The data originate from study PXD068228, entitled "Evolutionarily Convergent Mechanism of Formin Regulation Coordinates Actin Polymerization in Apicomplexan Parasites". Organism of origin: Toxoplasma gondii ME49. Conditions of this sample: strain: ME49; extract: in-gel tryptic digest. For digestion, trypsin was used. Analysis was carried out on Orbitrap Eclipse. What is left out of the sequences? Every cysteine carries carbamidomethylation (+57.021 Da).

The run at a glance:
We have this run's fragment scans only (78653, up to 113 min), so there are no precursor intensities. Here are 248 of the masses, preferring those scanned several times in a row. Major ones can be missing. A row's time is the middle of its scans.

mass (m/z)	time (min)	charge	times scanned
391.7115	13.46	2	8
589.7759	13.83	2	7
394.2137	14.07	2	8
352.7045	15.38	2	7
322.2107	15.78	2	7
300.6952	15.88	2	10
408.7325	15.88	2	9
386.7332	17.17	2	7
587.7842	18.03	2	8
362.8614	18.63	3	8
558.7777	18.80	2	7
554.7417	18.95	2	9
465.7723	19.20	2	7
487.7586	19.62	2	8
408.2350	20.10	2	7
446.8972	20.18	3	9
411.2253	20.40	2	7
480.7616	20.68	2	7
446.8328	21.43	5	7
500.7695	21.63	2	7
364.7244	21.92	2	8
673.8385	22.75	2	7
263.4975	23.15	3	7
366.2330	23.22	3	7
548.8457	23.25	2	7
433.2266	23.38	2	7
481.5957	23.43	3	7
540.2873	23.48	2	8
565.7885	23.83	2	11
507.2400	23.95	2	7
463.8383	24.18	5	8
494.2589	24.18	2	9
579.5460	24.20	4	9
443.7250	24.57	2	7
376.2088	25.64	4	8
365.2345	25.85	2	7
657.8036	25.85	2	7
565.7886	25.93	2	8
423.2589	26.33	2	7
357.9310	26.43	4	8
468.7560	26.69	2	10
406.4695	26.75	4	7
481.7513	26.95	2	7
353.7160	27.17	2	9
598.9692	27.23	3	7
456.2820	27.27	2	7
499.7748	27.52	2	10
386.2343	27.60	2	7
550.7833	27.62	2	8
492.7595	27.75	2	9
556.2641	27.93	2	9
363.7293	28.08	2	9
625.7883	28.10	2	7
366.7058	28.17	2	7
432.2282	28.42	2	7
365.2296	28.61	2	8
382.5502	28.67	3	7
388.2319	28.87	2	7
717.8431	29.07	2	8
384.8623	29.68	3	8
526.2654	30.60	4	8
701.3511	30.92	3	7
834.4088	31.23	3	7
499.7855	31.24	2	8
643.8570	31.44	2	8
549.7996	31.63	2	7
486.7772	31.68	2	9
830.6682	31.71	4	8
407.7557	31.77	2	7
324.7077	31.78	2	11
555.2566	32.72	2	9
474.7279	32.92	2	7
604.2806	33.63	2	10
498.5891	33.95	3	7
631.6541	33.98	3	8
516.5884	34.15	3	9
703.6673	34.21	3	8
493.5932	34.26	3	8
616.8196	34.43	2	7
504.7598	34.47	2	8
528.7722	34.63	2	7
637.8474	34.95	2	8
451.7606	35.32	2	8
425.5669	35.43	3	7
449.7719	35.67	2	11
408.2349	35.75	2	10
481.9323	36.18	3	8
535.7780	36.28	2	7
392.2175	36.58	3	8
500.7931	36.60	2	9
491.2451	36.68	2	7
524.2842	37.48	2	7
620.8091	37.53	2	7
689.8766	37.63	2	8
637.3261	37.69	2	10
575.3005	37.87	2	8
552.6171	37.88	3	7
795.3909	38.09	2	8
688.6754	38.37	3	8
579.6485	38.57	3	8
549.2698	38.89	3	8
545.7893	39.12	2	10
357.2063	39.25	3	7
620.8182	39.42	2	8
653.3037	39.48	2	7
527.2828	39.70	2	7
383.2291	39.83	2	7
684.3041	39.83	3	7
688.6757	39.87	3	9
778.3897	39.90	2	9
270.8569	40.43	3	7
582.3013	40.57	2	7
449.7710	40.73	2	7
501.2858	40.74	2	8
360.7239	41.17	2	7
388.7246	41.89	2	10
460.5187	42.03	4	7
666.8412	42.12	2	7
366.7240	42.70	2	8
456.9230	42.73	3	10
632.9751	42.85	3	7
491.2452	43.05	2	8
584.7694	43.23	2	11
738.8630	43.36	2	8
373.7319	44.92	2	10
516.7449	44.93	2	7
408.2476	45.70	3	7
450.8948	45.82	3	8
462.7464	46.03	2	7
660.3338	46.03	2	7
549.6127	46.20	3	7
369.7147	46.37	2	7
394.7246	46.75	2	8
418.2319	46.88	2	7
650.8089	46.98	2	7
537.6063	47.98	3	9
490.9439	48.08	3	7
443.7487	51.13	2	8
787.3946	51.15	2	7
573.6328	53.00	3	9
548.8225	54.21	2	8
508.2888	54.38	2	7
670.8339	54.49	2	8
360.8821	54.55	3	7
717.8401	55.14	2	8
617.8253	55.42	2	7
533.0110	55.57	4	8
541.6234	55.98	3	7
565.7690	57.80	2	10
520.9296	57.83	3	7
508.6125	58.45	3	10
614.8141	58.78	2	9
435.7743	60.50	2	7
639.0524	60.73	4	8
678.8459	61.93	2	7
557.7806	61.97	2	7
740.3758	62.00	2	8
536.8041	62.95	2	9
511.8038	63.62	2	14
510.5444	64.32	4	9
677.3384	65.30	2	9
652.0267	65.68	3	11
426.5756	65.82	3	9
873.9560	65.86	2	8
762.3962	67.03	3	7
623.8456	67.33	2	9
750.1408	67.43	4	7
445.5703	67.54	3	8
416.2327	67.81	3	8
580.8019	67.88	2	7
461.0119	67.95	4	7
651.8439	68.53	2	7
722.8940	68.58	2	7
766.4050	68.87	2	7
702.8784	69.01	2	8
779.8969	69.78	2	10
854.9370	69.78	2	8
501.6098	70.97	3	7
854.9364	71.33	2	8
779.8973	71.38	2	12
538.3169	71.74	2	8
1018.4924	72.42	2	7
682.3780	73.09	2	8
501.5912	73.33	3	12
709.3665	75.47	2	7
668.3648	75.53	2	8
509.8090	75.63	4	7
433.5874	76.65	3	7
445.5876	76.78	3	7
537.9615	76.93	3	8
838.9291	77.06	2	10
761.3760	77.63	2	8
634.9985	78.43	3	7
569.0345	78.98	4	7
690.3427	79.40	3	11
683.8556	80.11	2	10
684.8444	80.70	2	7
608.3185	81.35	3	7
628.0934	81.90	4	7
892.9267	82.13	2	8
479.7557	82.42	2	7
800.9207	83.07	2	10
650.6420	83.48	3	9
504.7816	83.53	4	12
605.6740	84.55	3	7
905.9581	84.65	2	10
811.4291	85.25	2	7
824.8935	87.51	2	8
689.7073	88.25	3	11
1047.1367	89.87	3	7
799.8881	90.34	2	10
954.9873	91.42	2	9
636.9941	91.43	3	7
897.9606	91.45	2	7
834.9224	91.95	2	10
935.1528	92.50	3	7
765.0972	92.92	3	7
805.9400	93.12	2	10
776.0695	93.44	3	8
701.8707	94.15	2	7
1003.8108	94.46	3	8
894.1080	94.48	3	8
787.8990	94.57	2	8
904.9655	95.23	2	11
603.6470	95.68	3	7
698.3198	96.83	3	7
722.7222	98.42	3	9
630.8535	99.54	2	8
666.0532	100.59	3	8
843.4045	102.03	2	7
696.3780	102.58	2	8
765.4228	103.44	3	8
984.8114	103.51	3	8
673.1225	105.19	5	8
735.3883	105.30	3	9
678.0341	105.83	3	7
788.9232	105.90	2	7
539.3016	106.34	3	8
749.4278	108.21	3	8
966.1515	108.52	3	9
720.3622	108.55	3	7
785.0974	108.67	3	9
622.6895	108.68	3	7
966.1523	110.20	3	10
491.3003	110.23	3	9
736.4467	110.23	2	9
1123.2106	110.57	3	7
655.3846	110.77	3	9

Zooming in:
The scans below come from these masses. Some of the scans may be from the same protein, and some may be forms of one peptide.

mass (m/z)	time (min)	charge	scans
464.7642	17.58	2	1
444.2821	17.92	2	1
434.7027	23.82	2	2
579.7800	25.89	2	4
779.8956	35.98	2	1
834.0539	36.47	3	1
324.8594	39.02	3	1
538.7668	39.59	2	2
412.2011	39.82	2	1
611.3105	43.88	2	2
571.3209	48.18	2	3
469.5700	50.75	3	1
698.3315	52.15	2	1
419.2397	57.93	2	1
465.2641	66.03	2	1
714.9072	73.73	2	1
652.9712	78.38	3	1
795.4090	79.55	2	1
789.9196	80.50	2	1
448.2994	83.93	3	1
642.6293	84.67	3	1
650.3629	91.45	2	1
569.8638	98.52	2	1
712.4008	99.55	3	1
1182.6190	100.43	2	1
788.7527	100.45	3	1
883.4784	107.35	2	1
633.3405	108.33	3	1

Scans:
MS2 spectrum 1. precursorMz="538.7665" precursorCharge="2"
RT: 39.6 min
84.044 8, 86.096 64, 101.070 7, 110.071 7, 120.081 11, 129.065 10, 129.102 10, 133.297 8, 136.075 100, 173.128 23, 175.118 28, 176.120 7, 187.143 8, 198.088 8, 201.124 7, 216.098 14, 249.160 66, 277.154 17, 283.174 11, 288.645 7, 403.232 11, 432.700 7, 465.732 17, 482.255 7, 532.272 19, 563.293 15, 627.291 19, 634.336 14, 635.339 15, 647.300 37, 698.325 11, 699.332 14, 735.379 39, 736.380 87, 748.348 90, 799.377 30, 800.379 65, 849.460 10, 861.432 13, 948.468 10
Labelled peaks:
m/z 175.118: y1
m/z 403.232: y3
m/z 532.272: y4
m/z 647.300: y5
m/z 748.348: y6
m/z 861.432: y7
m/z 948.468: y8
m/z 129.065: b2
m/z 216.098: b3
m/z 465.732: y8-H2O 2+
m/z 198.088: b3-H2O
m/z 101.070: a2
m/z 84.044: Imm-E-H2O
m/z 86.096: Imm-L/I
m/z 176.120: y1 13C
Proposed peptides:
1) AGSLTDELDR 0.99
From: Uncharacterized protein (TGME49_266435, S8G7E2)

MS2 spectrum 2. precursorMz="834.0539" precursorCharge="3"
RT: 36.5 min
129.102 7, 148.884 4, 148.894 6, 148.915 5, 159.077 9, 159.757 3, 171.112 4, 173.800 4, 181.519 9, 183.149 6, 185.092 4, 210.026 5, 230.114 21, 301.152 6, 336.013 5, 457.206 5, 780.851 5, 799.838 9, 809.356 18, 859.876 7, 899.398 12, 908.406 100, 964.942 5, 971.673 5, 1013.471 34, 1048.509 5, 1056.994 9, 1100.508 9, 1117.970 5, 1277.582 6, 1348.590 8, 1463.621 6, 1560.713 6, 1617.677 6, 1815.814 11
Labelled peaks:
m/z 1048.509: y9
m/z 1277.582: y12
m/z 1348.590: y13
m/z 1463.621: y14
m/z 780.851: y15 2+
m/z 1617.677: y16
m/z 809.356: y16 2+
m/z 859.876: y17 2+
m/z 1815.814: y18
m/z 908.406: y18 2+
m/z 964.942: y19 2+
m/z 1013.471: y20 2+
m/z 1056.994: y21 2+
m/z 1100.508: y22 2+
m/z 159.077: b2
m/z 230.114: b3
m/z 301.152: b4
m/z 129.102: y1-H2O
m/z 899.398: y18-H2O 2+
m/z 457.206: b6-H2O
m/z 185.092: internal SP
Proposed peptides:
1) TGAASSPLPTGPDAGGDRTGEEEEAK 0.99
From: [histone H3]-lysine(4) N-trimethyltransferase (SET1, S8EUR1)

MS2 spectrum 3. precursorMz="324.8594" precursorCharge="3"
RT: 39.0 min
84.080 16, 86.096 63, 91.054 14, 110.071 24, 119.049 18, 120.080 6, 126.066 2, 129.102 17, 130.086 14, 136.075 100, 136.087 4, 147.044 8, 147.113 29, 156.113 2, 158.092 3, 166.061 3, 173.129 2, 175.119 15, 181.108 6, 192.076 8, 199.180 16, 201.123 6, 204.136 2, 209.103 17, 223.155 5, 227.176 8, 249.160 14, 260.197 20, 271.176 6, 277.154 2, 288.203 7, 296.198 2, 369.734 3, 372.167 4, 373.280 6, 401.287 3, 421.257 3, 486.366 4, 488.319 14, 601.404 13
Labelled peaks:
m/z 175.119: y1
m/z 288.203: y2
m/z 401.287: y3
m/z 488.319: y4
m/z 601.404: y5
m/z 369.734: y6 2+
m/z 372.167: b3
m/z 158.092: y1-NH3
m/z 271.176: y2-NH3
m/z 173.129: internal IS-CO
m/z 181.108: internal AH-CO
m/z 199.180: internal LL-CO
m/z 201.123: internal IS
m/z 209.103: internal AH
m/z 227.176: internal LL
m/z 86.096: Imm-L/I
m/z 110.071: Imm-H
m/z 136.075: Imm-Y
Proposed peptides:
1) YAHISLLR 0.99
From: Uncharacterized protein (TGME49_266435, S8G7E2)

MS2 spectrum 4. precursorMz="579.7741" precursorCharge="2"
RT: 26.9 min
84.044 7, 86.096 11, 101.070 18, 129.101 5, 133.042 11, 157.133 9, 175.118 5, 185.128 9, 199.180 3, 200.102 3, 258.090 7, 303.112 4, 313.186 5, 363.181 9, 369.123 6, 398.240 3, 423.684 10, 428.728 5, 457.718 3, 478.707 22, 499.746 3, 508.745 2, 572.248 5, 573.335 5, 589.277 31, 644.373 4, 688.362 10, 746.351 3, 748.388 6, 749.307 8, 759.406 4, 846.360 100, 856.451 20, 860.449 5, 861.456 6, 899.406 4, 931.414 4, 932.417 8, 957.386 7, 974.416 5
Labelled peaks:
m/z 175.118: y1
m/z 363.181: y3
m/z 589.277: y5
m/z 749.307: y6
m/z 846.360: y7
m/z 423.684: y7 2+
m/z 974.416: y8
m/z 185.128: b2
m/z 313.186: b3
m/z 572.248: y5-NH3
m/z 957.386: y8-NH3
m/z 478.707: y8-H2O 2+
m/z 157.133: a2
m/z 200.102: internal AQ
m/z 258.090: internal PC
m/z 84.044: Imm-E-H2O
m/z 86.096: Imm-L/I
m/z 101.070: Imm-Q
m/z 133.042: Imm-C(cam)
Proposed peptides:
1) LAQPCPEGMR 0.99
From: Uncharacterized protein (TGME49_266435, S8G7E2)

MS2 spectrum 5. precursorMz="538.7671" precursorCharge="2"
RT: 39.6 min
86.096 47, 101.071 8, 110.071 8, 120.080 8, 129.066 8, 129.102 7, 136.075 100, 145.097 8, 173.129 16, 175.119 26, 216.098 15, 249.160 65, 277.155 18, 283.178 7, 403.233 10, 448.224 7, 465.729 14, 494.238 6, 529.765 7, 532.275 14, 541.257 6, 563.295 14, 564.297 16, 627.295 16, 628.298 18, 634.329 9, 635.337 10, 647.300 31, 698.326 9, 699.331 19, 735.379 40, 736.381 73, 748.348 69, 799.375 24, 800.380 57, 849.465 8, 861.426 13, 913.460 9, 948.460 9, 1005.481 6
Same precursor as scan 1 and at about the same time. The peaks in common include scan 1's b3, y1, y3, y4, y5, y6, y7 and y8.
Labelled peaks:
m/z 175.119: y1
m/z 403.233: y3
m/z 532.275: y4
m/z 647.300: y5
m/z 748.348: y6
m/z 861.426: y7
m/z 948.460: y8
m/z 1005.481: y9
m/z 129.066: b2
m/z 216.098: b3
m/z 465.729: y8-H2O 2+
m/z 494.238: y9-H2O 2+
m/z 101.071: a2
m/z 529.765: parent-H2O 2+
m/z 86.096: Imm-L/I
Proposed peptides:
1) AGSLTDELDR 0.99
From: Uncharacterized protein (TGME49_266435, S8G7E2)

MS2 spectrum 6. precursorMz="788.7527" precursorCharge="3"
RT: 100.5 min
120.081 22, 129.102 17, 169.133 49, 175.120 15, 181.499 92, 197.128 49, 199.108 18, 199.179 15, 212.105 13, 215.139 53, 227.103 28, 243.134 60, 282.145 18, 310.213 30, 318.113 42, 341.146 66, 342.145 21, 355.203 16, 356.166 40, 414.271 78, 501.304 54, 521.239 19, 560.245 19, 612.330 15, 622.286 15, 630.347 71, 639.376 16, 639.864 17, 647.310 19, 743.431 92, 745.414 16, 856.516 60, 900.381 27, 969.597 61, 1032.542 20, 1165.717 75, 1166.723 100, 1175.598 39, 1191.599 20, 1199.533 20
Labelled peaks:
m/z 414.271: y4
m/z 501.304: y5
m/z 630.347: y6
m/z 743.431: y7
m/z 856.516: y8
m/z 969.597: y9
m/z 1165.717: y11
m/z 243.134: b2
m/z 560.245: b5
m/z 900.381: b8
m/z 1199.533: b11
m/z 129.102: y1-H2O
m/z 612.330: y6-H2O
m/z 356.166: b3-H2O
m/z 215.139: a2
m/z 169.133: internal PV-CO
m/z 197.128: internal PV
m/z 199.108: internal PT
m/z 212.105: internal NP
m/z 227.103: internal PE
m/z 310.213: internal PVL
m/z 318.113: internal MAD
m/z 341.146: internal PEN
m/z 1166.723: y11 13C
Proposed peptides:
1) ELMADPENPTTPVLILESPGLK 0.90
From: Uncharacterized protein (TGME49_266435, S8G7E2)

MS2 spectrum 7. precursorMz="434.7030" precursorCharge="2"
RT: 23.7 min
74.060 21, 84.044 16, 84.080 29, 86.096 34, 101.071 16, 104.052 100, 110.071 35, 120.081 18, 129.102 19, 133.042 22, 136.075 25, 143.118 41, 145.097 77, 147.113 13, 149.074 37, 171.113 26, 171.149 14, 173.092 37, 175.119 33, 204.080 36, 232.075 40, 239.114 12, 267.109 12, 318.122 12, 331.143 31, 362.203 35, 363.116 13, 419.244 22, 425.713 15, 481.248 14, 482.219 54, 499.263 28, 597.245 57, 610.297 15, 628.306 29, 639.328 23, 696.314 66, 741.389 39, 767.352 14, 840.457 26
Labelled peaks:
m/z 175.119: y1
m/z 482.219: y3
m/z 597.245: y4
m/z 696.314: y5
m/z 767.352: y6
m/z 173.092: b2
m/z 318.122: y2-NH3
m/z 74.060: a1
m/z 145.097: a2
m/z 120.081: Imm-F
m/z 133.042: Imm-C(cam)
Proposed peptides:
1) TAVDFCR 0.99
From: Uncharacterized protein (TGME49_266435, S8G7E2)
Likely co-fragmented peptide: MCAVVIEHTGGK [z=3] - y1 147.113, y4 362.203, b3 363.116, y5 499.263, y6 628.306, y7 741.389, y8 840.457

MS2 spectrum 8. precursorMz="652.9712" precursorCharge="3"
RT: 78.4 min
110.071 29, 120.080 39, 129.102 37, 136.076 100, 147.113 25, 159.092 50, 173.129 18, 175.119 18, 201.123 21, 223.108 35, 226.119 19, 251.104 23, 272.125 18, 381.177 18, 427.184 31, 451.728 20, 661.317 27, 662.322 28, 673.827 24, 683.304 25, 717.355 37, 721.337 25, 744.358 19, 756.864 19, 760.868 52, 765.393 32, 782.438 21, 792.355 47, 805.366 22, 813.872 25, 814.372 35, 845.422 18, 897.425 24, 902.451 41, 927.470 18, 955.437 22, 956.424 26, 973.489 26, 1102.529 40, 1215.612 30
Labelled peaks:
m/z 175.119: y1
m/z 765.393: y6
m/z 902.451: y7
m/z 451.728: y7 2+
m/z 973.489: y8
m/z 1102.529: y9
m/z 1215.612: y10
m/z 673.827: y11 2+
m/z 717.355: y12 2+
m/z 760.868: y13 2+
m/z 897.425: y15 2+
m/z 251.104: b2
m/z 223.108: a2
m/z 110.071: Imm-H
m/z 136.076: Imm-Y
m/z 159.092: Imm-W
Proposed peptides:
1) YSWSSMLEAHAEQVYR 0.99
From: Uncharacterized protein (TGME49_266435, S8G7E2)

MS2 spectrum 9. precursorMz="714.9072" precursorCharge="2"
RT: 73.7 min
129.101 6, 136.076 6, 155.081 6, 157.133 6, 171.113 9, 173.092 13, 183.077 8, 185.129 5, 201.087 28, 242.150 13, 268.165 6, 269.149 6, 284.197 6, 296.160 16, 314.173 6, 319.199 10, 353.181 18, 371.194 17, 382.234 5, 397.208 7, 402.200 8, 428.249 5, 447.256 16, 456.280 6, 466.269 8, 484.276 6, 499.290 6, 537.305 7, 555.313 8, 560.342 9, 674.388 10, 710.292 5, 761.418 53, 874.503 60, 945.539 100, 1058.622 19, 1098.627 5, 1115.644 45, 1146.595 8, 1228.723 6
Labelled peaks:
m/z 319.199: y3
m/z 447.256: y4
m/z 560.342: y5
m/z 674.388: y6
m/z 761.418: y7
m/z 874.503: y8
m/z 945.539: y9
m/z 1058.622: y10
m/z 1115.644: y11
m/z 1228.723: y12
m/z 201.087: b2
m/z 314.173: b3
m/z 371.194: b4
m/z 484.276: b5
m/z 555.313: b6
m/z 129.101: y1-H2O
m/z 1098.627: y11-NH3
m/z 183.077: b2-H2O
m/z 296.160: b3-H2O
m/z 353.181: b4-H2O
m/z 466.269: b5-H2O
m/z 537.305: b6-H2O
m/z 173.092: a2
m/z 456.280: a5
m/z 157.133: internal AL-CO
m/z 171.113: internal LG
m/z 185.129: internal AL
m/z 242.150: internal IQ
m/z 284.197: internal LGL
m/z 428.249: internal LSNI
Proposed peptides:
1) EALGLALSNIQATK 0.99
From: Uncharacterized protein (TGME49_266435, S8G7E2)

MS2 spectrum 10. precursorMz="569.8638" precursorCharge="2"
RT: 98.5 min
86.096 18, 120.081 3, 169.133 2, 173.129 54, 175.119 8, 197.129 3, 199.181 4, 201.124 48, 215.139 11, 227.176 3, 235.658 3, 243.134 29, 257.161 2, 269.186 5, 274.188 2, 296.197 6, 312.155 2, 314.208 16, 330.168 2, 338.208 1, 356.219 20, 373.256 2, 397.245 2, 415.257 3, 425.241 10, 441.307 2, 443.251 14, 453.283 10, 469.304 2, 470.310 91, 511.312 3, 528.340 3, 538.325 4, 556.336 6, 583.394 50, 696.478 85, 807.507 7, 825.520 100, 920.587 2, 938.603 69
Labelled peaks:
m/z 175.119: y1
m/z 274.188: y2
m/z 373.256: y3
m/z 470.310: y4
m/z 583.394: y5
m/z 696.478: y6
m/z 825.520: y7
m/z 938.603: y8
m/z 201.124: b2
m/z 314.208: b3
m/z 443.251: b4
m/z 556.336: b5
m/z 257.161: y2-NH3
m/z 453.283: y4-NH3
m/z 807.507: y7-H2O
m/z 920.587: y8-H2O
m/z 296.197: b3-H2O
m/z 425.241: b4-H2O
m/z 538.325: b5-H2O
m/z 173.129: a2
m/z 415.257: a4
m/z 528.340: a5
m/z 169.133: internal PV-CO
m/z 197.129: internal PV
m/z 199.181: internal LL-CO
m/z 215.139: internal LE-CO
m/z 227.176: internal LL
m/z 243.134: internal LE
m/z 338.208: internal LLE-H2O
m/z 356.219: internal LLE
m/z 469.304: internal LLEL
m/z 86.096: Imm-L/I
Proposed peptides:
1) SLLELIPVVR 0.99
From: Uncharacterized protein (TGME49_266435, S8G7E2)

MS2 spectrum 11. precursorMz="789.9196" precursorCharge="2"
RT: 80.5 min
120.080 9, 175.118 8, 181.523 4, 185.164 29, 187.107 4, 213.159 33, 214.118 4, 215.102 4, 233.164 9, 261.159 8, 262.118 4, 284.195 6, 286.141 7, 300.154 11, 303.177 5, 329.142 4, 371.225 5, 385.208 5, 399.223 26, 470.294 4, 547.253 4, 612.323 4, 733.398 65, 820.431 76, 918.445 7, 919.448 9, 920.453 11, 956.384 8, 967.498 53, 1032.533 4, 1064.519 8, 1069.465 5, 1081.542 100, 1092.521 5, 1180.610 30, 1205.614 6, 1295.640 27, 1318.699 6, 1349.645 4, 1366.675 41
Labelled peaks:
m/z 175.118: y1
m/z 303.177: y2
m/z 733.398: y6
m/z 820.431: y7
m/z 967.498: y8
m/z 1081.542: y9
m/z 1180.610: y10
m/z 1295.640: y11
m/z 1366.675: y12
m/z 213.159: b2
m/z 284.195: b3
m/z 399.223: b4
m/z 1064.519: y9-NH3
m/z 1349.645: y12-NH3
m/z 185.164: a2
m/z 371.225: a4
m/z 187.107: internal DV-CO
m/z 214.118: internal VN
m/z 215.102: internal DV
m/z 262.118: internal NF
m/z 286.141: internal ADV
m/z 300.154: internal LAD
m/z 120.080: Imm-F
Proposed peptides:
1) VLADVNFSPSFVQR 0.99
From: Uncharacterized protein (TGME49_266435, S8G7E2)

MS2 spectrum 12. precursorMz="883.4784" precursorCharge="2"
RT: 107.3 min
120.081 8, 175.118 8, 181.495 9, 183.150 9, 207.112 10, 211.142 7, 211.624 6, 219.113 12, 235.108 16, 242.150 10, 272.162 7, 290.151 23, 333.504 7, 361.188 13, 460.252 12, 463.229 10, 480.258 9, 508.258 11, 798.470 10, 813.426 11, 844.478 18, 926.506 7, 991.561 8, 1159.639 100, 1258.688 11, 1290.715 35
Labelled peaks:
m/z 844.478: y8
m/z 1159.639: y11
m/z 219.113: b2
m/z 290.151: b3
m/z 361.188: b4
m/z 508.258: b5
m/z 480.258: a5
m/z 272.162: internal SLA
m/z 120.081: Imm-F
Proposed peptides:
1) AFAAFVPAFPESLALSK 0.90
From: [histone H3]-lysine(4) N-trimethyltransferase (SET1, S8EUR1)

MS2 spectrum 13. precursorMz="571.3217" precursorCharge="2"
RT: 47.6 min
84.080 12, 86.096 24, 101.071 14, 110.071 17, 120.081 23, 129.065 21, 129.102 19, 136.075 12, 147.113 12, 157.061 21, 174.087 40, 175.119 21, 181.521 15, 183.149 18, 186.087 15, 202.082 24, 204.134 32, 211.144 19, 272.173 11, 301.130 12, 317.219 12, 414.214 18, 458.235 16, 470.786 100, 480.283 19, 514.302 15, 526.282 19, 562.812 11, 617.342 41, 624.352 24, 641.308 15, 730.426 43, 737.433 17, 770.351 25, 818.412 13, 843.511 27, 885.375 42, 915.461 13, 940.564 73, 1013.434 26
Labelled peaks:
m/z 147.113: y1
m/z 204.134: y2
m/z 317.219: y3
m/z 480.283: y4
m/z 617.342: y5
m/z 730.426: y6
m/z 843.511: y7
m/z 940.564: y8
m/z 470.786: y8 2+
m/z 514.302: y9 2+
m/z 202.082: b2
m/z 129.102: y1-H2O
m/z 174.087: a2
m/z 562.812: parent-NH3 2+
m/z 183.149: internal PL-CO
m/z 211.144: internal PL
m/z 301.130: internal HY
m/z 414.214: internal LHY
m/z 624.352: internal PLLHY
m/z 737.433: internal PLLHYI
m/z 84.080: Imm-K-NH3
m/z 86.096: Imm-L/I
m/z 110.071: Imm-H
m/z 136.075: Imm-Y
Proposed peptides:
1) NSPLLHYIGK 0.99
From: Uncharacterized protein (TGME49_266435, S8G7E2)
Likely co-fragmented peptide: GAGADEDFGFR [z=2] - b2 129.065, y1 175.119, b3 186.087, y4 526.282, y5 641.308, y6 770.351, y7 885.375, y9 1013.434

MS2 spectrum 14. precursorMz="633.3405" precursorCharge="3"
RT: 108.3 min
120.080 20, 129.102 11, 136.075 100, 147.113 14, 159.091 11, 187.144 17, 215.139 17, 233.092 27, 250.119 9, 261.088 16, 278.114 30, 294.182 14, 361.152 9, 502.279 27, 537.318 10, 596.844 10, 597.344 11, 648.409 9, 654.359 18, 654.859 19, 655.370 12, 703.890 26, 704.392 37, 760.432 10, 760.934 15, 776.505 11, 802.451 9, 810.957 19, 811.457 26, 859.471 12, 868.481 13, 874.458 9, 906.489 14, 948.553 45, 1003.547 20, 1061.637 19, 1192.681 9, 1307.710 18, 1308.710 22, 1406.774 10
Labelled peaks:
m/z 147.113: y1
m/z 294.182: y2
m/z 648.409: y5
m/z 776.505: y6
m/z 948.553: y8
m/z 1061.637: y9
m/z 1192.681: y10
m/z 596.844: y10 2+
m/z 1307.710: y11
m/z 654.359: y11 2+
m/z 1406.774: y12
m/z 703.890: y12 2+
m/z 760.432: y13 2+
m/z 810.957: y14 2+
m/z 278.114: b2
m/z 129.102: y1-H2O
m/z 802.451: y14-NH3 2+
m/z 859.471: y15-NH3 2+
m/z 261.088: b2-NH3
m/z 361.152: b3-H2O
m/z 250.119: a2
m/z 187.144: internal TL-CO
m/z 215.139: internal TL
m/z 120.080: Imm-F
m/z 136.075: Imm-Y
m/z 597.344: y10 2+ 13C
m/z 654.859: y11 2+ 13C
m/z 704.392: y12 2+ 13C
m/z 760.934: y13 2+ 13C
m/z 811.457: y14 2+ 13C
m/z 1308.710: y11 13C
Proposed peptides:
1) YNTLVDMLGDKLQLFK 0.99
From: Uncharacterized protein (TGME49_266435, S8G7E2)

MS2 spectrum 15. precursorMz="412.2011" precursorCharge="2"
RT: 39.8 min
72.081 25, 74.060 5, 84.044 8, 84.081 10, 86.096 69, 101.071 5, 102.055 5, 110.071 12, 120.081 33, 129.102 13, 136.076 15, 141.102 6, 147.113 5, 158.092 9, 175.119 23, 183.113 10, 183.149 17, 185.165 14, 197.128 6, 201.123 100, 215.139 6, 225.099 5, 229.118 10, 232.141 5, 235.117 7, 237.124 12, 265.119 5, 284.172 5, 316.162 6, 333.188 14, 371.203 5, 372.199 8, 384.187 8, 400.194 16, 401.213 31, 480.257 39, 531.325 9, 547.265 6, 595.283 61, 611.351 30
Labelled peaks:
m/z 175.119: y1
m/z 232.141: y2
m/z 333.188: y3
m/z 480.257: y4
m/z 595.283: y5
m/z 229.118: b2
m/z 158.092: y1-NH3
m/z 316.162: y3-NH3
m/z 201.123: a2
m/z 74.060: Imm-T
m/z 86.096: Imm-L/I
m/z 120.081: Imm-F
Proposed peptides:
1) DLDFTGR 0.99
From: Uncharacterized protein (TGME49_266435, S8G7E2)

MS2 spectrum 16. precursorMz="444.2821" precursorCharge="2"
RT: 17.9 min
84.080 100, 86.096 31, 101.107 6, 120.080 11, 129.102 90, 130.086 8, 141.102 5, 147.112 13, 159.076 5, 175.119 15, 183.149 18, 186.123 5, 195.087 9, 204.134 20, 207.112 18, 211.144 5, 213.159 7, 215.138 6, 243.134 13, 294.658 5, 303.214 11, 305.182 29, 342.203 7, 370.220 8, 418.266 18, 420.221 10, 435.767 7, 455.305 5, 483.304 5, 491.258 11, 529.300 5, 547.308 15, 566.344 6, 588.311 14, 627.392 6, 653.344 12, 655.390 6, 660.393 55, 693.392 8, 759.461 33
Labelled peaks:
m/z 147.112: y1
m/z 660.393: y6
m/z 759.461: y7
m/z 129.102: y1-H2O
m/z 130.086: y1-NH3
m/z 211.144: b2-NH3
m/z 101.107: a1
m/z 435.767: parent-NH3 2+
m/z 84.080: Imm-K-NH3
m/z 86.096: Imm-L/I
Proposed peptides:
1) KVSAELLK 0.75
From: Uncharacterized protein (TGME49_266435, S8G7E2), if the peptide is right
Likely co-fragmented peptide: RVNLTASPASSAR [z=3] - y1 175.119, b3 370.220, y4 420.221, b4 483.304, y5 491.258, y6 588.311, b6 655.390

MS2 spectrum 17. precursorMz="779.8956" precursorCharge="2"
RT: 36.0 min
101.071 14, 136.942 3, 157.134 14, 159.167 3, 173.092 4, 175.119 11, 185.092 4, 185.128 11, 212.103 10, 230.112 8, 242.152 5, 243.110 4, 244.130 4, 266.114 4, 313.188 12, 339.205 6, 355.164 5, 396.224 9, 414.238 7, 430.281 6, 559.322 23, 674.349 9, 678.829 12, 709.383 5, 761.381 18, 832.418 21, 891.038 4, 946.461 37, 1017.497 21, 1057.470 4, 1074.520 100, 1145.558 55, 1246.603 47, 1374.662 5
Labelled peaks:
m/z 175.119: y1
m/z 430.281: y4
m/z 559.322: y5
m/z 674.349: y6
m/z 761.381: y7
m/z 832.418: y8
m/z 946.461: y9
m/z 1017.497: y10
m/z 1074.520: y11
m/z 1145.558: y12
m/z 1246.603: y13
m/z 1374.662: y14
m/z 185.128: b2
m/z 313.188: b3
m/z 414.238: b4
m/z 678.829: y14-H2O 2+
m/z 396.224: b4-H2O
m/z 157.134: a2
m/z 173.092: internal TA
m/z 212.103: internal QT-H2O
m/z 230.112: internal QT
m/z 242.152: internal LQ
m/z 243.110: internal GAN
m/z 101.071: Imm-Q
Proposed peptides:
1) ALQTAGANASDEAALR 0.99
From: [histone H3]-lysine(4) N-trimethyltransferase (SET1, S8EUR1)

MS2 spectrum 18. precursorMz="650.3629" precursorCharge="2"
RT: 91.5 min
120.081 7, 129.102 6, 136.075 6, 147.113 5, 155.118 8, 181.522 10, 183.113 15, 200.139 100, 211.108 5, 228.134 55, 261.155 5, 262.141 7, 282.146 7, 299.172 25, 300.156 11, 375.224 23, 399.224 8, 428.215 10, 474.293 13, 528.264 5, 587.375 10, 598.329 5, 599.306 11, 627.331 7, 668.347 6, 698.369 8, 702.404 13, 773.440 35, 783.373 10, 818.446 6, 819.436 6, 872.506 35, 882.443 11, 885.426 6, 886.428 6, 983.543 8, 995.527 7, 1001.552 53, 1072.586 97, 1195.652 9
Labelled peaks:
m/z 147.113: y1
m/z 262.141: y2
m/z 375.224: y3
m/z 474.293: y4
m/z 587.375: y5
m/z 702.404: y6
m/z 773.440: y7
m/z 872.506: y8
m/z 1001.552: y9
m/z 1072.586: y10
m/z 228.134: b2
m/z 299.172: b3
m/z 428.215: b4
m/z 129.102: y1-H2O
m/z 983.543: y9-H2O
m/z 211.108: b2-NH3
m/z 282.146: b3-NH3
m/z 200.139: a2
m/z 300.156: internal AEV
m/z 399.224: internal VADL
Proposed peptides:
1) NLAEVADLVLDK 0.99
From: Uncharacterized protein (TGME49_266435, S8G7E2)

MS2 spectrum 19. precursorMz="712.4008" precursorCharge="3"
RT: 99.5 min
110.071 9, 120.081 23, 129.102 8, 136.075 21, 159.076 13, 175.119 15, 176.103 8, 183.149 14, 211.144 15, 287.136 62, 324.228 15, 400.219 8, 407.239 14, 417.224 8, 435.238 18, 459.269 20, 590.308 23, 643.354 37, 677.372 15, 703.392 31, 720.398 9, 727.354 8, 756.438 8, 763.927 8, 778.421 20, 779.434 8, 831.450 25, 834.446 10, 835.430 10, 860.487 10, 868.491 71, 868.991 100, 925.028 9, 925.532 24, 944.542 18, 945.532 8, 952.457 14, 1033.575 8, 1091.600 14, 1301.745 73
Labelled peaks:
m/z 175.119: y1
m/z 459.269: y4
m/z 590.308: y5
m/z 703.392: y6
m/z 831.450: y7
m/z 944.542: y8
m/z 1091.600: y9
m/z 1301.745: y11
m/z 868.491: y15 2+
m/z 925.028: y16 2+
m/z 159.076: b2
m/z 287.136: b3
m/z 400.219: b4
m/z 834.446: b8
m/z 183.149: internal LP-CO
m/z 211.144: internal LP
m/z 324.228: internal LPL
m/z 435.238: internal PLSH
m/z 110.071: Imm-H
m/z 120.081: Imm-F
m/z 868.991: y15 2+ 13C
Proposed peptides:
1) TGQLPLSHPLFLQLMGQVR 0.99
From: Uncharacterized protein (TGME49_266435, S8G7E2)

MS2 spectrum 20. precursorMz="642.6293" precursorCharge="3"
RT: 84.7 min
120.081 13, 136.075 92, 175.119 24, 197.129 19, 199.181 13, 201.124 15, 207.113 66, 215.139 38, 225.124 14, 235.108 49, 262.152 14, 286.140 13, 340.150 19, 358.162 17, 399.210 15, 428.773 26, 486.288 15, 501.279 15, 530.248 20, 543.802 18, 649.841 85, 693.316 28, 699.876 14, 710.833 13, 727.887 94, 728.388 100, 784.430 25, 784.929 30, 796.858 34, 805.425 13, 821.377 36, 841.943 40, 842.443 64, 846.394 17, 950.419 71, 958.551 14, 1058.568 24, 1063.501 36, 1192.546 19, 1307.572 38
Labelled peaks:
m/z 175.119: y1
m/z 262.152: y2
m/z 399.210: y3
m/z 530.248: y4
m/z 693.316: y5
m/z 821.377: y6
m/z 950.419: y7
m/z 1063.501: y8
m/z 1192.546: y9
m/z 1307.572: y10
m/z 710.833: y11 2+
m/z 796.858: y13 2+
m/z 846.394: y14 2+
m/z 235.108: b2
m/z 207.113: a2
m/z 286.140: internal GDL
m/z 340.150: internal LDE-H2O
m/z 358.162: internal LDE
m/z 136.075: Imm-Y
Proposed peptides:
1) YAVGDLDEIEQYMHSR 0.99
From: Uncharacterized protein (TGME49_266435, S8G7E2)

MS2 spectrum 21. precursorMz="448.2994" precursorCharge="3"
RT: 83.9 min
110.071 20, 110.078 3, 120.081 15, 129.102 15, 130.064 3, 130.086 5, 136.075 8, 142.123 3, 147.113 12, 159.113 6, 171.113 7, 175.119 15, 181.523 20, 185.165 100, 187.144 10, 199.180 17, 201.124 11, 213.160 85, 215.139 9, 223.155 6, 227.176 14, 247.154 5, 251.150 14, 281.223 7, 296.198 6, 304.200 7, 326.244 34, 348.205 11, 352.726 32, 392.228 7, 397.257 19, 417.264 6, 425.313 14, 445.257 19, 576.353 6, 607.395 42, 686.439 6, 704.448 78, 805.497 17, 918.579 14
Labelled peaks:
m/z 147.113: y1
m/z 397.257: y3
m/z 607.395: y5
m/z 304.200: y5 2+
m/z 704.448: y6
m/z 352.726: y6 2+
m/z 805.497: y7
m/z 918.579: y8
m/z 213.160: b2
m/z 326.244: b3
m/z 425.313: b4
m/z 129.102: y1-H2O
m/z 130.086: y1-NH3
m/z 185.165: a2
m/z 187.144: internal LT-CO
m/z 199.180: internal LI-CO
m/z 215.139: internal LT
m/z 223.155: internal LH-CO
m/z 227.176: internal LI
m/z 251.150: internal LH
m/z 348.205: internal PLH
m/z 445.257: internal PPLH
m/z 110.071: Imm-H
Proposed peptides:
1) VLIVLTPPLHLK 0.99
From: Uncharacterized protein (TGME49_266435, S8G7E2)

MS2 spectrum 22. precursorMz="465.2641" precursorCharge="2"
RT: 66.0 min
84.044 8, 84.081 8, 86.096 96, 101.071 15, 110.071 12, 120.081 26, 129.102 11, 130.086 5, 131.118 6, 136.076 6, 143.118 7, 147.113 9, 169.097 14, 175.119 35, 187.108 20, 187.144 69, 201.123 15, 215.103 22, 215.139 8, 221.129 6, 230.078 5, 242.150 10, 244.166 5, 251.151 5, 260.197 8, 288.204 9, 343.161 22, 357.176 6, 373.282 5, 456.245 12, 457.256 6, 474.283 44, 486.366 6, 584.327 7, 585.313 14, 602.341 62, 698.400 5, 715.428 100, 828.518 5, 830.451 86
Labelled peaks:
m/z 175.119: y1
m/z 288.204: y2
m/z 474.283: y3
m/z 602.341: y4
m/z 715.428: y5
m/z 830.451: y6
m/z 215.103: b2
m/z 456.245: b4
m/z 457.256: y3-NH3
m/z 584.327: y4-H2O
m/z 585.313: y4-NH3
m/z 698.400: y5-NH3
m/z 187.108: a2
m/z 242.150: internal IQ
m/z 357.176: internal DIQ
m/z 84.044: Imm-Q-NH3
m/z 86.096: Imm-L/I
m/z 101.071: Imm-Q
Proposed peptides:
1) VDIQWIR 0.99
From: Uncharacterized protein (TGME49_266435, S8G7E2)

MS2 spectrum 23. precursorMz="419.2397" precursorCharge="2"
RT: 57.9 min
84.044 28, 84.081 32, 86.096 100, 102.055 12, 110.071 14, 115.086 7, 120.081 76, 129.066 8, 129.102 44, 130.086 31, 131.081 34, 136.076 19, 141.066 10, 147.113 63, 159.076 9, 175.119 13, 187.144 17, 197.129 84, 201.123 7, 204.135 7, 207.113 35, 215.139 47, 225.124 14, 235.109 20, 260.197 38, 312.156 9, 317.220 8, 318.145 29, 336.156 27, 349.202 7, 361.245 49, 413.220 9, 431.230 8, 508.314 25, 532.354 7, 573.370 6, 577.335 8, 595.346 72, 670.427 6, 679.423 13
Labelled peaks:
m/z 147.113: y1
m/z 260.197: y2
m/z 361.245: y3
m/z 508.314: y4
m/z 595.346: y5
m/z 129.102: y1-H2O
m/z 130.086: y1-NH3
m/z 577.335: y5-H2O
m/z 225.124: b2-H2O
m/z 312.156: b3-H2O
m/z 102.055: a1
m/z 215.139: a2
m/z 201.123: internal LS
m/z 207.113: internal SF-CO
m/z 235.109: internal SF
m/z 318.145: internal SFT-H2O
m/z 336.156: internal SFT
m/z 84.044: Imm-E-H2O
m/z 84.081: Imm-K-NH3
m/z 86.096: Imm-L/I
m/z 120.081: Imm-F
Proposed peptides:
1) ELSFTLK 0.99
From: Uncharacterized protein (TGME49_266435, S8G7E2)

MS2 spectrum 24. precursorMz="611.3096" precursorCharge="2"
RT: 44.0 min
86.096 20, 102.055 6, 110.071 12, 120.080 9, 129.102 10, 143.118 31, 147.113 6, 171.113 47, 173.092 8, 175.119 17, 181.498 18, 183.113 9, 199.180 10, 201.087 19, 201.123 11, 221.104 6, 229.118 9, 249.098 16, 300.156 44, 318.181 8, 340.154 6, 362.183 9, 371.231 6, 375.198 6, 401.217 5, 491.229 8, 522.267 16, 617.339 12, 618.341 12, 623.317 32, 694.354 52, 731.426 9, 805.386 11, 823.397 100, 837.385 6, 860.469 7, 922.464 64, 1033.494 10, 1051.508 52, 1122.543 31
Labelled peaks:
m/z 175.119: y1
m/z 375.198: y3
m/z 522.267: y4
m/z 623.317: y5
m/z 694.354: y6
m/z 823.397: y7
m/z 922.464: y8
m/z 1051.508: y9
m/z 1122.543: y10
m/z 171.113: b2
m/z 300.156: b3
m/z 805.386: y7-H2O
m/z 1033.494: y9-H2O
m/z 143.118: a2
m/z 173.092: internal AT
m/z 201.087: internal AE
m/z 201.123: internal EV-CO
m/z 229.118: internal EV
m/z 102.055: Imm-E
m/z 120.080: Imm-F
Proposed peptides:
1) VAEVEATFAER 0.99
From: Uncharacterized protein (TGME49_266435, S8G7E2)

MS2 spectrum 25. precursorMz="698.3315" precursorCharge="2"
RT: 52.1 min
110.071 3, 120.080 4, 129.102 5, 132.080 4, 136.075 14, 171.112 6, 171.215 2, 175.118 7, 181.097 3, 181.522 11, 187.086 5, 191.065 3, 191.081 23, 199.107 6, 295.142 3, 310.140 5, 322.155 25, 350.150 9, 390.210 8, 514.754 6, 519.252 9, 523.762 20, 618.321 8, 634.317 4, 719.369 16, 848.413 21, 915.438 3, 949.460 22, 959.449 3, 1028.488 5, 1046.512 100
Labelled peaks:
m/z 175.118: y1
m/z 390.210: y4
m/z 519.252: y5
m/z 618.321: y6
m/z 719.369: y7
m/z 848.413: y8
m/z 949.460: y9
m/z 1046.512: y10
m/z 523.762: y10 2+
m/z 350.150: b2
m/z 514.754: y10-H2O 2+
m/z 322.155: a2
m/z 171.112: internal PT-CO
m/z 181.097: internal PT-H2O
m/z 199.107: internal PT
m/z 136.075: Imm-Y
Proposed peptides:
1) YWPTETVEASGR 0.99
From: Uncharacterized protein (TGME49_266435, S8G7E2)

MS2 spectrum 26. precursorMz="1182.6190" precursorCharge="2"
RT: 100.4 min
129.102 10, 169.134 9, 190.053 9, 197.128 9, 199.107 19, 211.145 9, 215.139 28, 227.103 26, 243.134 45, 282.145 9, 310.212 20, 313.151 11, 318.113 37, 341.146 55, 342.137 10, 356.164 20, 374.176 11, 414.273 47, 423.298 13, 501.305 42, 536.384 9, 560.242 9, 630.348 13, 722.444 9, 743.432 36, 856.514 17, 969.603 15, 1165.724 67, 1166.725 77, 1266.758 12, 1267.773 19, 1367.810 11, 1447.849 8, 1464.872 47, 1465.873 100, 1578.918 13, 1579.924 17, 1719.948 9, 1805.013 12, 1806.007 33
The same neutral mass as scan 6, in a different charge state and at about the same time. The peaks in common include scan 6's b5, y4, y5, y6, y7, y8, y9 and y11.
Labelled peaks:
m/z 414.273: y4
m/z 501.305: y5
m/z 630.348: y6
m/z 743.432: y7
m/z 856.514: y8
m/z 969.603: y9
m/z 1165.724: y11
m/z 1367.810: y13
m/z 1464.872: y14
m/z 1578.918: y15
m/z 1805.013: y17
m/z 243.134: b2
m/z 374.176: b3
m/z 560.242: b5
m/z 129.102: y1-H2O
m/z 1447.849: y14-NH3
m/z 356.164: b3-H2O
m/z 215.139: a2
m/z 169.134: internal PV-CO
m/z 197.128: internal PV
m/z 199.107: internal PT
m/z 227.103: internal PE
m/z 310.212: internal PVL
m/z 313.151: internal NPT
m/z 318.113: internal MAD
m/z 341.146: internal PEN
m/z 423.298: internal PVLI
m/z 536.384: internal PVLIL
m/z 1166.725: y11 13C
m/z 1579.924: y15 13C
Proposed peptides:
1) ELMADPENPTTPVLILESPGLK 0.99
From: Uncharacterized protein (TGME49_266435, S8G7E2)

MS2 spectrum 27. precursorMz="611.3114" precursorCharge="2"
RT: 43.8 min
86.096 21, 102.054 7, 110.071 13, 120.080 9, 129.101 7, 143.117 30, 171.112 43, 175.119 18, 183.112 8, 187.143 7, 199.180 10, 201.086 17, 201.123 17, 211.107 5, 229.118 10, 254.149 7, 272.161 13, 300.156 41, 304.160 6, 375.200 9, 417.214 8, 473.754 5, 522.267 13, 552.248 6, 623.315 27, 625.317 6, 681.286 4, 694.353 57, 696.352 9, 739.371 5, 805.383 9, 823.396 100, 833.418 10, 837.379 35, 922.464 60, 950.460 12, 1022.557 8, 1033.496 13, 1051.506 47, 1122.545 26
The same precursor as scan 24 and at about the same time. Shared peaks include scan 24's y3, y4, y5, y6, y7, y8, y9 and y10.
Labelled peaks:
m/z 175.119: y1
m/z 304.160: y2
m/z 375.200: y3
m/z 522.267: y4
m/z 623.315: y5
m/z 694.353: y6
m/z 823.396: y7
m/z 922.464: y8
m/z 1051.506: y9
m/z 1122.545: y10
m/z 171.112: b2
m/z 300.156: b3
m/z 805.383: y7-H2O
m/z 1033.496: y9-H2O
m/z 143.117: a2
m/z 272.161: a3
m/z 201.086: internal AE
m/z 201.123: internal EV-CO
m/z 211.107: internal EV-H2O
m/z 229.118: internal EV
m/z 102.054: Imm-E
m/z 120.080: Imm-F
Proposed peptides:
1) VAEVEATFAER 0.99
From: Uncharacterized protein (TGME49_266435, S8G7E2)

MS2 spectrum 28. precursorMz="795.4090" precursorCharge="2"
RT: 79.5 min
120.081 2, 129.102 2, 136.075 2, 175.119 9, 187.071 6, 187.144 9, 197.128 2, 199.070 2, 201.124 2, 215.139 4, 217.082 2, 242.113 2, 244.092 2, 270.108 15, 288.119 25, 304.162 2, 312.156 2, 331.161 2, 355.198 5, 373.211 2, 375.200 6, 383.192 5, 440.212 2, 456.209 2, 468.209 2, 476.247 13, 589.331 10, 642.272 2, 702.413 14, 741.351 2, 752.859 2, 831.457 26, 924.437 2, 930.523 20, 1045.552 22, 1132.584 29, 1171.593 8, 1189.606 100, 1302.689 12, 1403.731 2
Labelled peaks:
m/z 175.119: y1
m/z 304.162: y2
m/z 375.200: y3
m/z 476.247: y4
m/z 589.331: y5
m/z 702.413: y6
m/z 831.457: y7
m/z 930.523: y8
m/z 1045.552: y9
m/z 1132.584: y10
m/z 1189.606: y11
m/z 1302.689: y12
m/z 1403.731: y13
m/z 187.071: b2
m/z 288.119: b3
m/z 1171.593: y11-H2O
m/z 270.108: b3-H2O
m/z 383.192: b4-H2O
m/z 440.212: b5-H2O
m/z 642.272: b7-H2O
m/z 187.144: internal TL-CO
m/z 197.128: internal TL-H2O
m/z 199.070: internal DT-H2O
m/z 215.139: internal TL
m/z 217.082: internal DT
Proposed peptides:
1) ADTLGSDVELLTAER 0.99
From: Uncharacterized protein (TGME49_266435, S8G7E2)

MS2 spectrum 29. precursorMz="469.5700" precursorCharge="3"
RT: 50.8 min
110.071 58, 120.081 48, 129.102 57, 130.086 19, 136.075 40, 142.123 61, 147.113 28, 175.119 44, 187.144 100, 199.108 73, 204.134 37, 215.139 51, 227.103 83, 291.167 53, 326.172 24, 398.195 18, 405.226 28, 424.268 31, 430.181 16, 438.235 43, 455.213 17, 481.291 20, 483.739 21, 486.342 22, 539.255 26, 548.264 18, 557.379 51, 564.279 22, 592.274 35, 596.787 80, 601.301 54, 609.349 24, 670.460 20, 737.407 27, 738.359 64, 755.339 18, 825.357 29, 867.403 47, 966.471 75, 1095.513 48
Labelled peaks:
m/z 147.113: y1
m/z 204.134: y2
m/z 291.167: y3
m/z 438.235: y4
m/z 601.301: y5
m/z 738.359: y6
m/z 867.403: y7
m/z 966.471: y8
m/z 483.739: y8 2+
m/z 1095.513: y9
m/z 548.264: y9 2+
m/z 596.787: y10 2+
m/z 398.195: y10 3+
m/z 215.139: b2
m/z 129.102: y1-H2O
m/z 130.086: y1-NH3
m/z 539.255: y9-H2O 2+
m/z 187.144: a2
m/z 199.108: internal TP
m/z 227.103: internal PE
m/z 326.172: internal PEV
m/z 455.213: internal PEVE
m/z 592.274: internal PEVEH
m/z 755.339: internal PEVEHY
m/z 110.071: Imm-H
m/z 120.081: Imm-F
m/z 136.075: Imm-Y
Proposed peptides:
1) ITPEVEHYFSGK 0.99
From: Uncharacterized protein (TGME49_266435, S8G7E2)

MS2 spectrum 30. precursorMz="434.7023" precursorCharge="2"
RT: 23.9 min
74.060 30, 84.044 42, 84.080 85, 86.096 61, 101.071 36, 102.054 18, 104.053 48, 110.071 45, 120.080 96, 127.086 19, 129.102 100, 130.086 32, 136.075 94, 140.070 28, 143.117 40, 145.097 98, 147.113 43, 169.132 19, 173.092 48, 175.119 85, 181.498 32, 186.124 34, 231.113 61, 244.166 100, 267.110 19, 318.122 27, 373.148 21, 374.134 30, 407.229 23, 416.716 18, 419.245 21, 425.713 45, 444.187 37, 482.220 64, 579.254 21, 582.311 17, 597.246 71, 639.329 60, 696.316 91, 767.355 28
Same precursor as scan 7 and at about the same time. The peaks in common include scan 7's b2, y1, y3, y4, y5 and y6.
Labelled peaks:
m/z 175.119: y1
m/z 482.220: y3
m/z 597.246: y4
m/z 696.316: y5
m/z 767.355: y6
m/z 173.092: b2
m/z 318.122: y2-NH3
m/z 74.060: a1
m/z 145.097: a2
m/z 244.166: a3
m/z 120.080: Imm-F
Proposed peptides:
1) TAVDFCR 0.99
From: Uncharacterized protein (TGME49_266435, S8G7E2)

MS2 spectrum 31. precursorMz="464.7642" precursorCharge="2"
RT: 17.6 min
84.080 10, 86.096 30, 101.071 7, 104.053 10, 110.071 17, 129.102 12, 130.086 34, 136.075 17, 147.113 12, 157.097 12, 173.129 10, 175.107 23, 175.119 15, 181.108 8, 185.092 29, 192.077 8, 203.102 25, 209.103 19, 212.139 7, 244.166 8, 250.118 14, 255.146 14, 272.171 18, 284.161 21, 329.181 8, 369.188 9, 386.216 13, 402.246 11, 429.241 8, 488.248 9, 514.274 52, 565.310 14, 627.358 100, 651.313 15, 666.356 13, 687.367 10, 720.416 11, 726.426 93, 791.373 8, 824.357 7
Labelled peaks:
m/z 175.119: y1
m/z 272.171: y2
m/z 386.216: y3
m/z 514.274: y4
m/z 627.358: y5
m/z 726.426: y6
m/z 203.102: b2
m/z 255.146: y2-NH3
m/z 369.188: y3-NH3
m/z 185.092: b2-H2O
m/z 284.161: b3-H2O
m/z 175.107: a2
m/z 86.096: Imm-L/I
m/z 101.071: Imm-Q
Proposed peptides:
1) TTVLQNPR 0.99
From: Uncharacterized protein (TGME49_266435, S8G7E2)

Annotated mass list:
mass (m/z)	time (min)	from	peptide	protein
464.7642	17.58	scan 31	TTVLQNPR	Uncharacterized protein (S8G7E2)
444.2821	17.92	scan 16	KVSAELLK (uncertain)	Uncharacterized protein (S8G7E2), if the peptide is right
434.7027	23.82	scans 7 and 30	TAVDFCR	Uncharacterized protein (S8G7E2)
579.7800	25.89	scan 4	LAQPCPEGMR	Uncharacterized protein (S8G7E2)
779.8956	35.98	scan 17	ALQTAGANASDEAALR	SET1
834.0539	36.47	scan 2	TGAASSPLPTGPDAGGDRTGEEEEAK	SET1
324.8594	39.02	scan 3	YAHISLLR	Uncharacterized protein (S8G7E2)
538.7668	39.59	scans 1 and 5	AGSLTDELDR	Uncharacterized protein (S8G7E2)
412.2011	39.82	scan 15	DLDFTGR	Uncharacterized protein (S8G7E2)
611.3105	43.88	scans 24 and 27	VAEVEATFAER	Uncharacterized protein (S8G7E2)
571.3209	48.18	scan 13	NSPLLHYIGK	Uncharacterized protein (S8G7E2)
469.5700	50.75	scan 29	ITPEVEHYFSGK	Uncharacterized protein (S8G7E2)
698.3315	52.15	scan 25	YWPTETVEASGR	Uncharacterized protein (S8G7E2)
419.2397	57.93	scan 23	ELSFTLK	Uncharacterized protein (S8G7E2)
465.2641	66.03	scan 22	VDIQWIR	Uncharacterized protein (S8G7E2)
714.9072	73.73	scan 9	EALGLALSNIQATK	Uncharacterized protein (S8G7E2)
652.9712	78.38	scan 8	YSWSSMLEAHAEQVYR	Uncharacterized protein (S8G7E2)
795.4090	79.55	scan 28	ADTLGSDVELLTAER	Uncharacterized protein (S8G7E2)
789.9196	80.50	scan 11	VLADVNFSPSFVQR	Uncharacterized protein (S8G7E2)
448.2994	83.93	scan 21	VLIVLTPPLHLK	Uncharacterized protein (S8G7E2)
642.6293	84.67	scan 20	YAVGDLDEIEQYMHSR	Uncharacterized protein (S8G7E2)
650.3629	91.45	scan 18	NLAEVADLVLDK	Uncharacterized protein (S8G7E2)
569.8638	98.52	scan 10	SLLELIPVVR	Uncharacterized protein (S8G7E2)
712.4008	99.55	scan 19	TGQLPLSHPLFLQLMGQVR	Uncharacterized protein (S8G7E2)
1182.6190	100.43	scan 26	ELMADPENPTTPVLILESPGLK	Uncharacterized protein (S8G7E2)
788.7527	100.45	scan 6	ELMADPENPTTPVLILESPGLK	Uncharacterized protein (S8G7E2)
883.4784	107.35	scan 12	AFAAFVPAFPESLALSK	SET1
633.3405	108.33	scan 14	YNTLVDMLGDKLQLFK	Uncharacterized protein (S8G7E2)

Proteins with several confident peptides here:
- Scans 1, 3, 4, 5, 6, 7, 8, 9, 10, 11, 13, 14, 15, 18, 19, 20, 21, 22, 23, 24, 25, 26, 27, 28, 29, 30 and 31: 23 peptides of Uncharacterized protein (TGME49_266435, S8G7E2). These scans cover residues 3176-3230, 3255-3264, 3275-3302, 3349-3356, 3400-3415, 3425-3431, 3519-3525, 3553-3571, 3585-3604, 3672-3693, 3698-3707, 3709-3727, 3910-3934, 4005-4014, 4035-4041 and 4135-4146 of its 4519 residues. Scan 16 may belong here too.
- Scans 2, 12 and 17: 3 peptides of [histone H3]-lysine(4) N-trimethyltransferase (SET1, S8EUR1). These scans cover residues 2537-2552, 3396-3421 and 5932-5948 of its 7551 residues.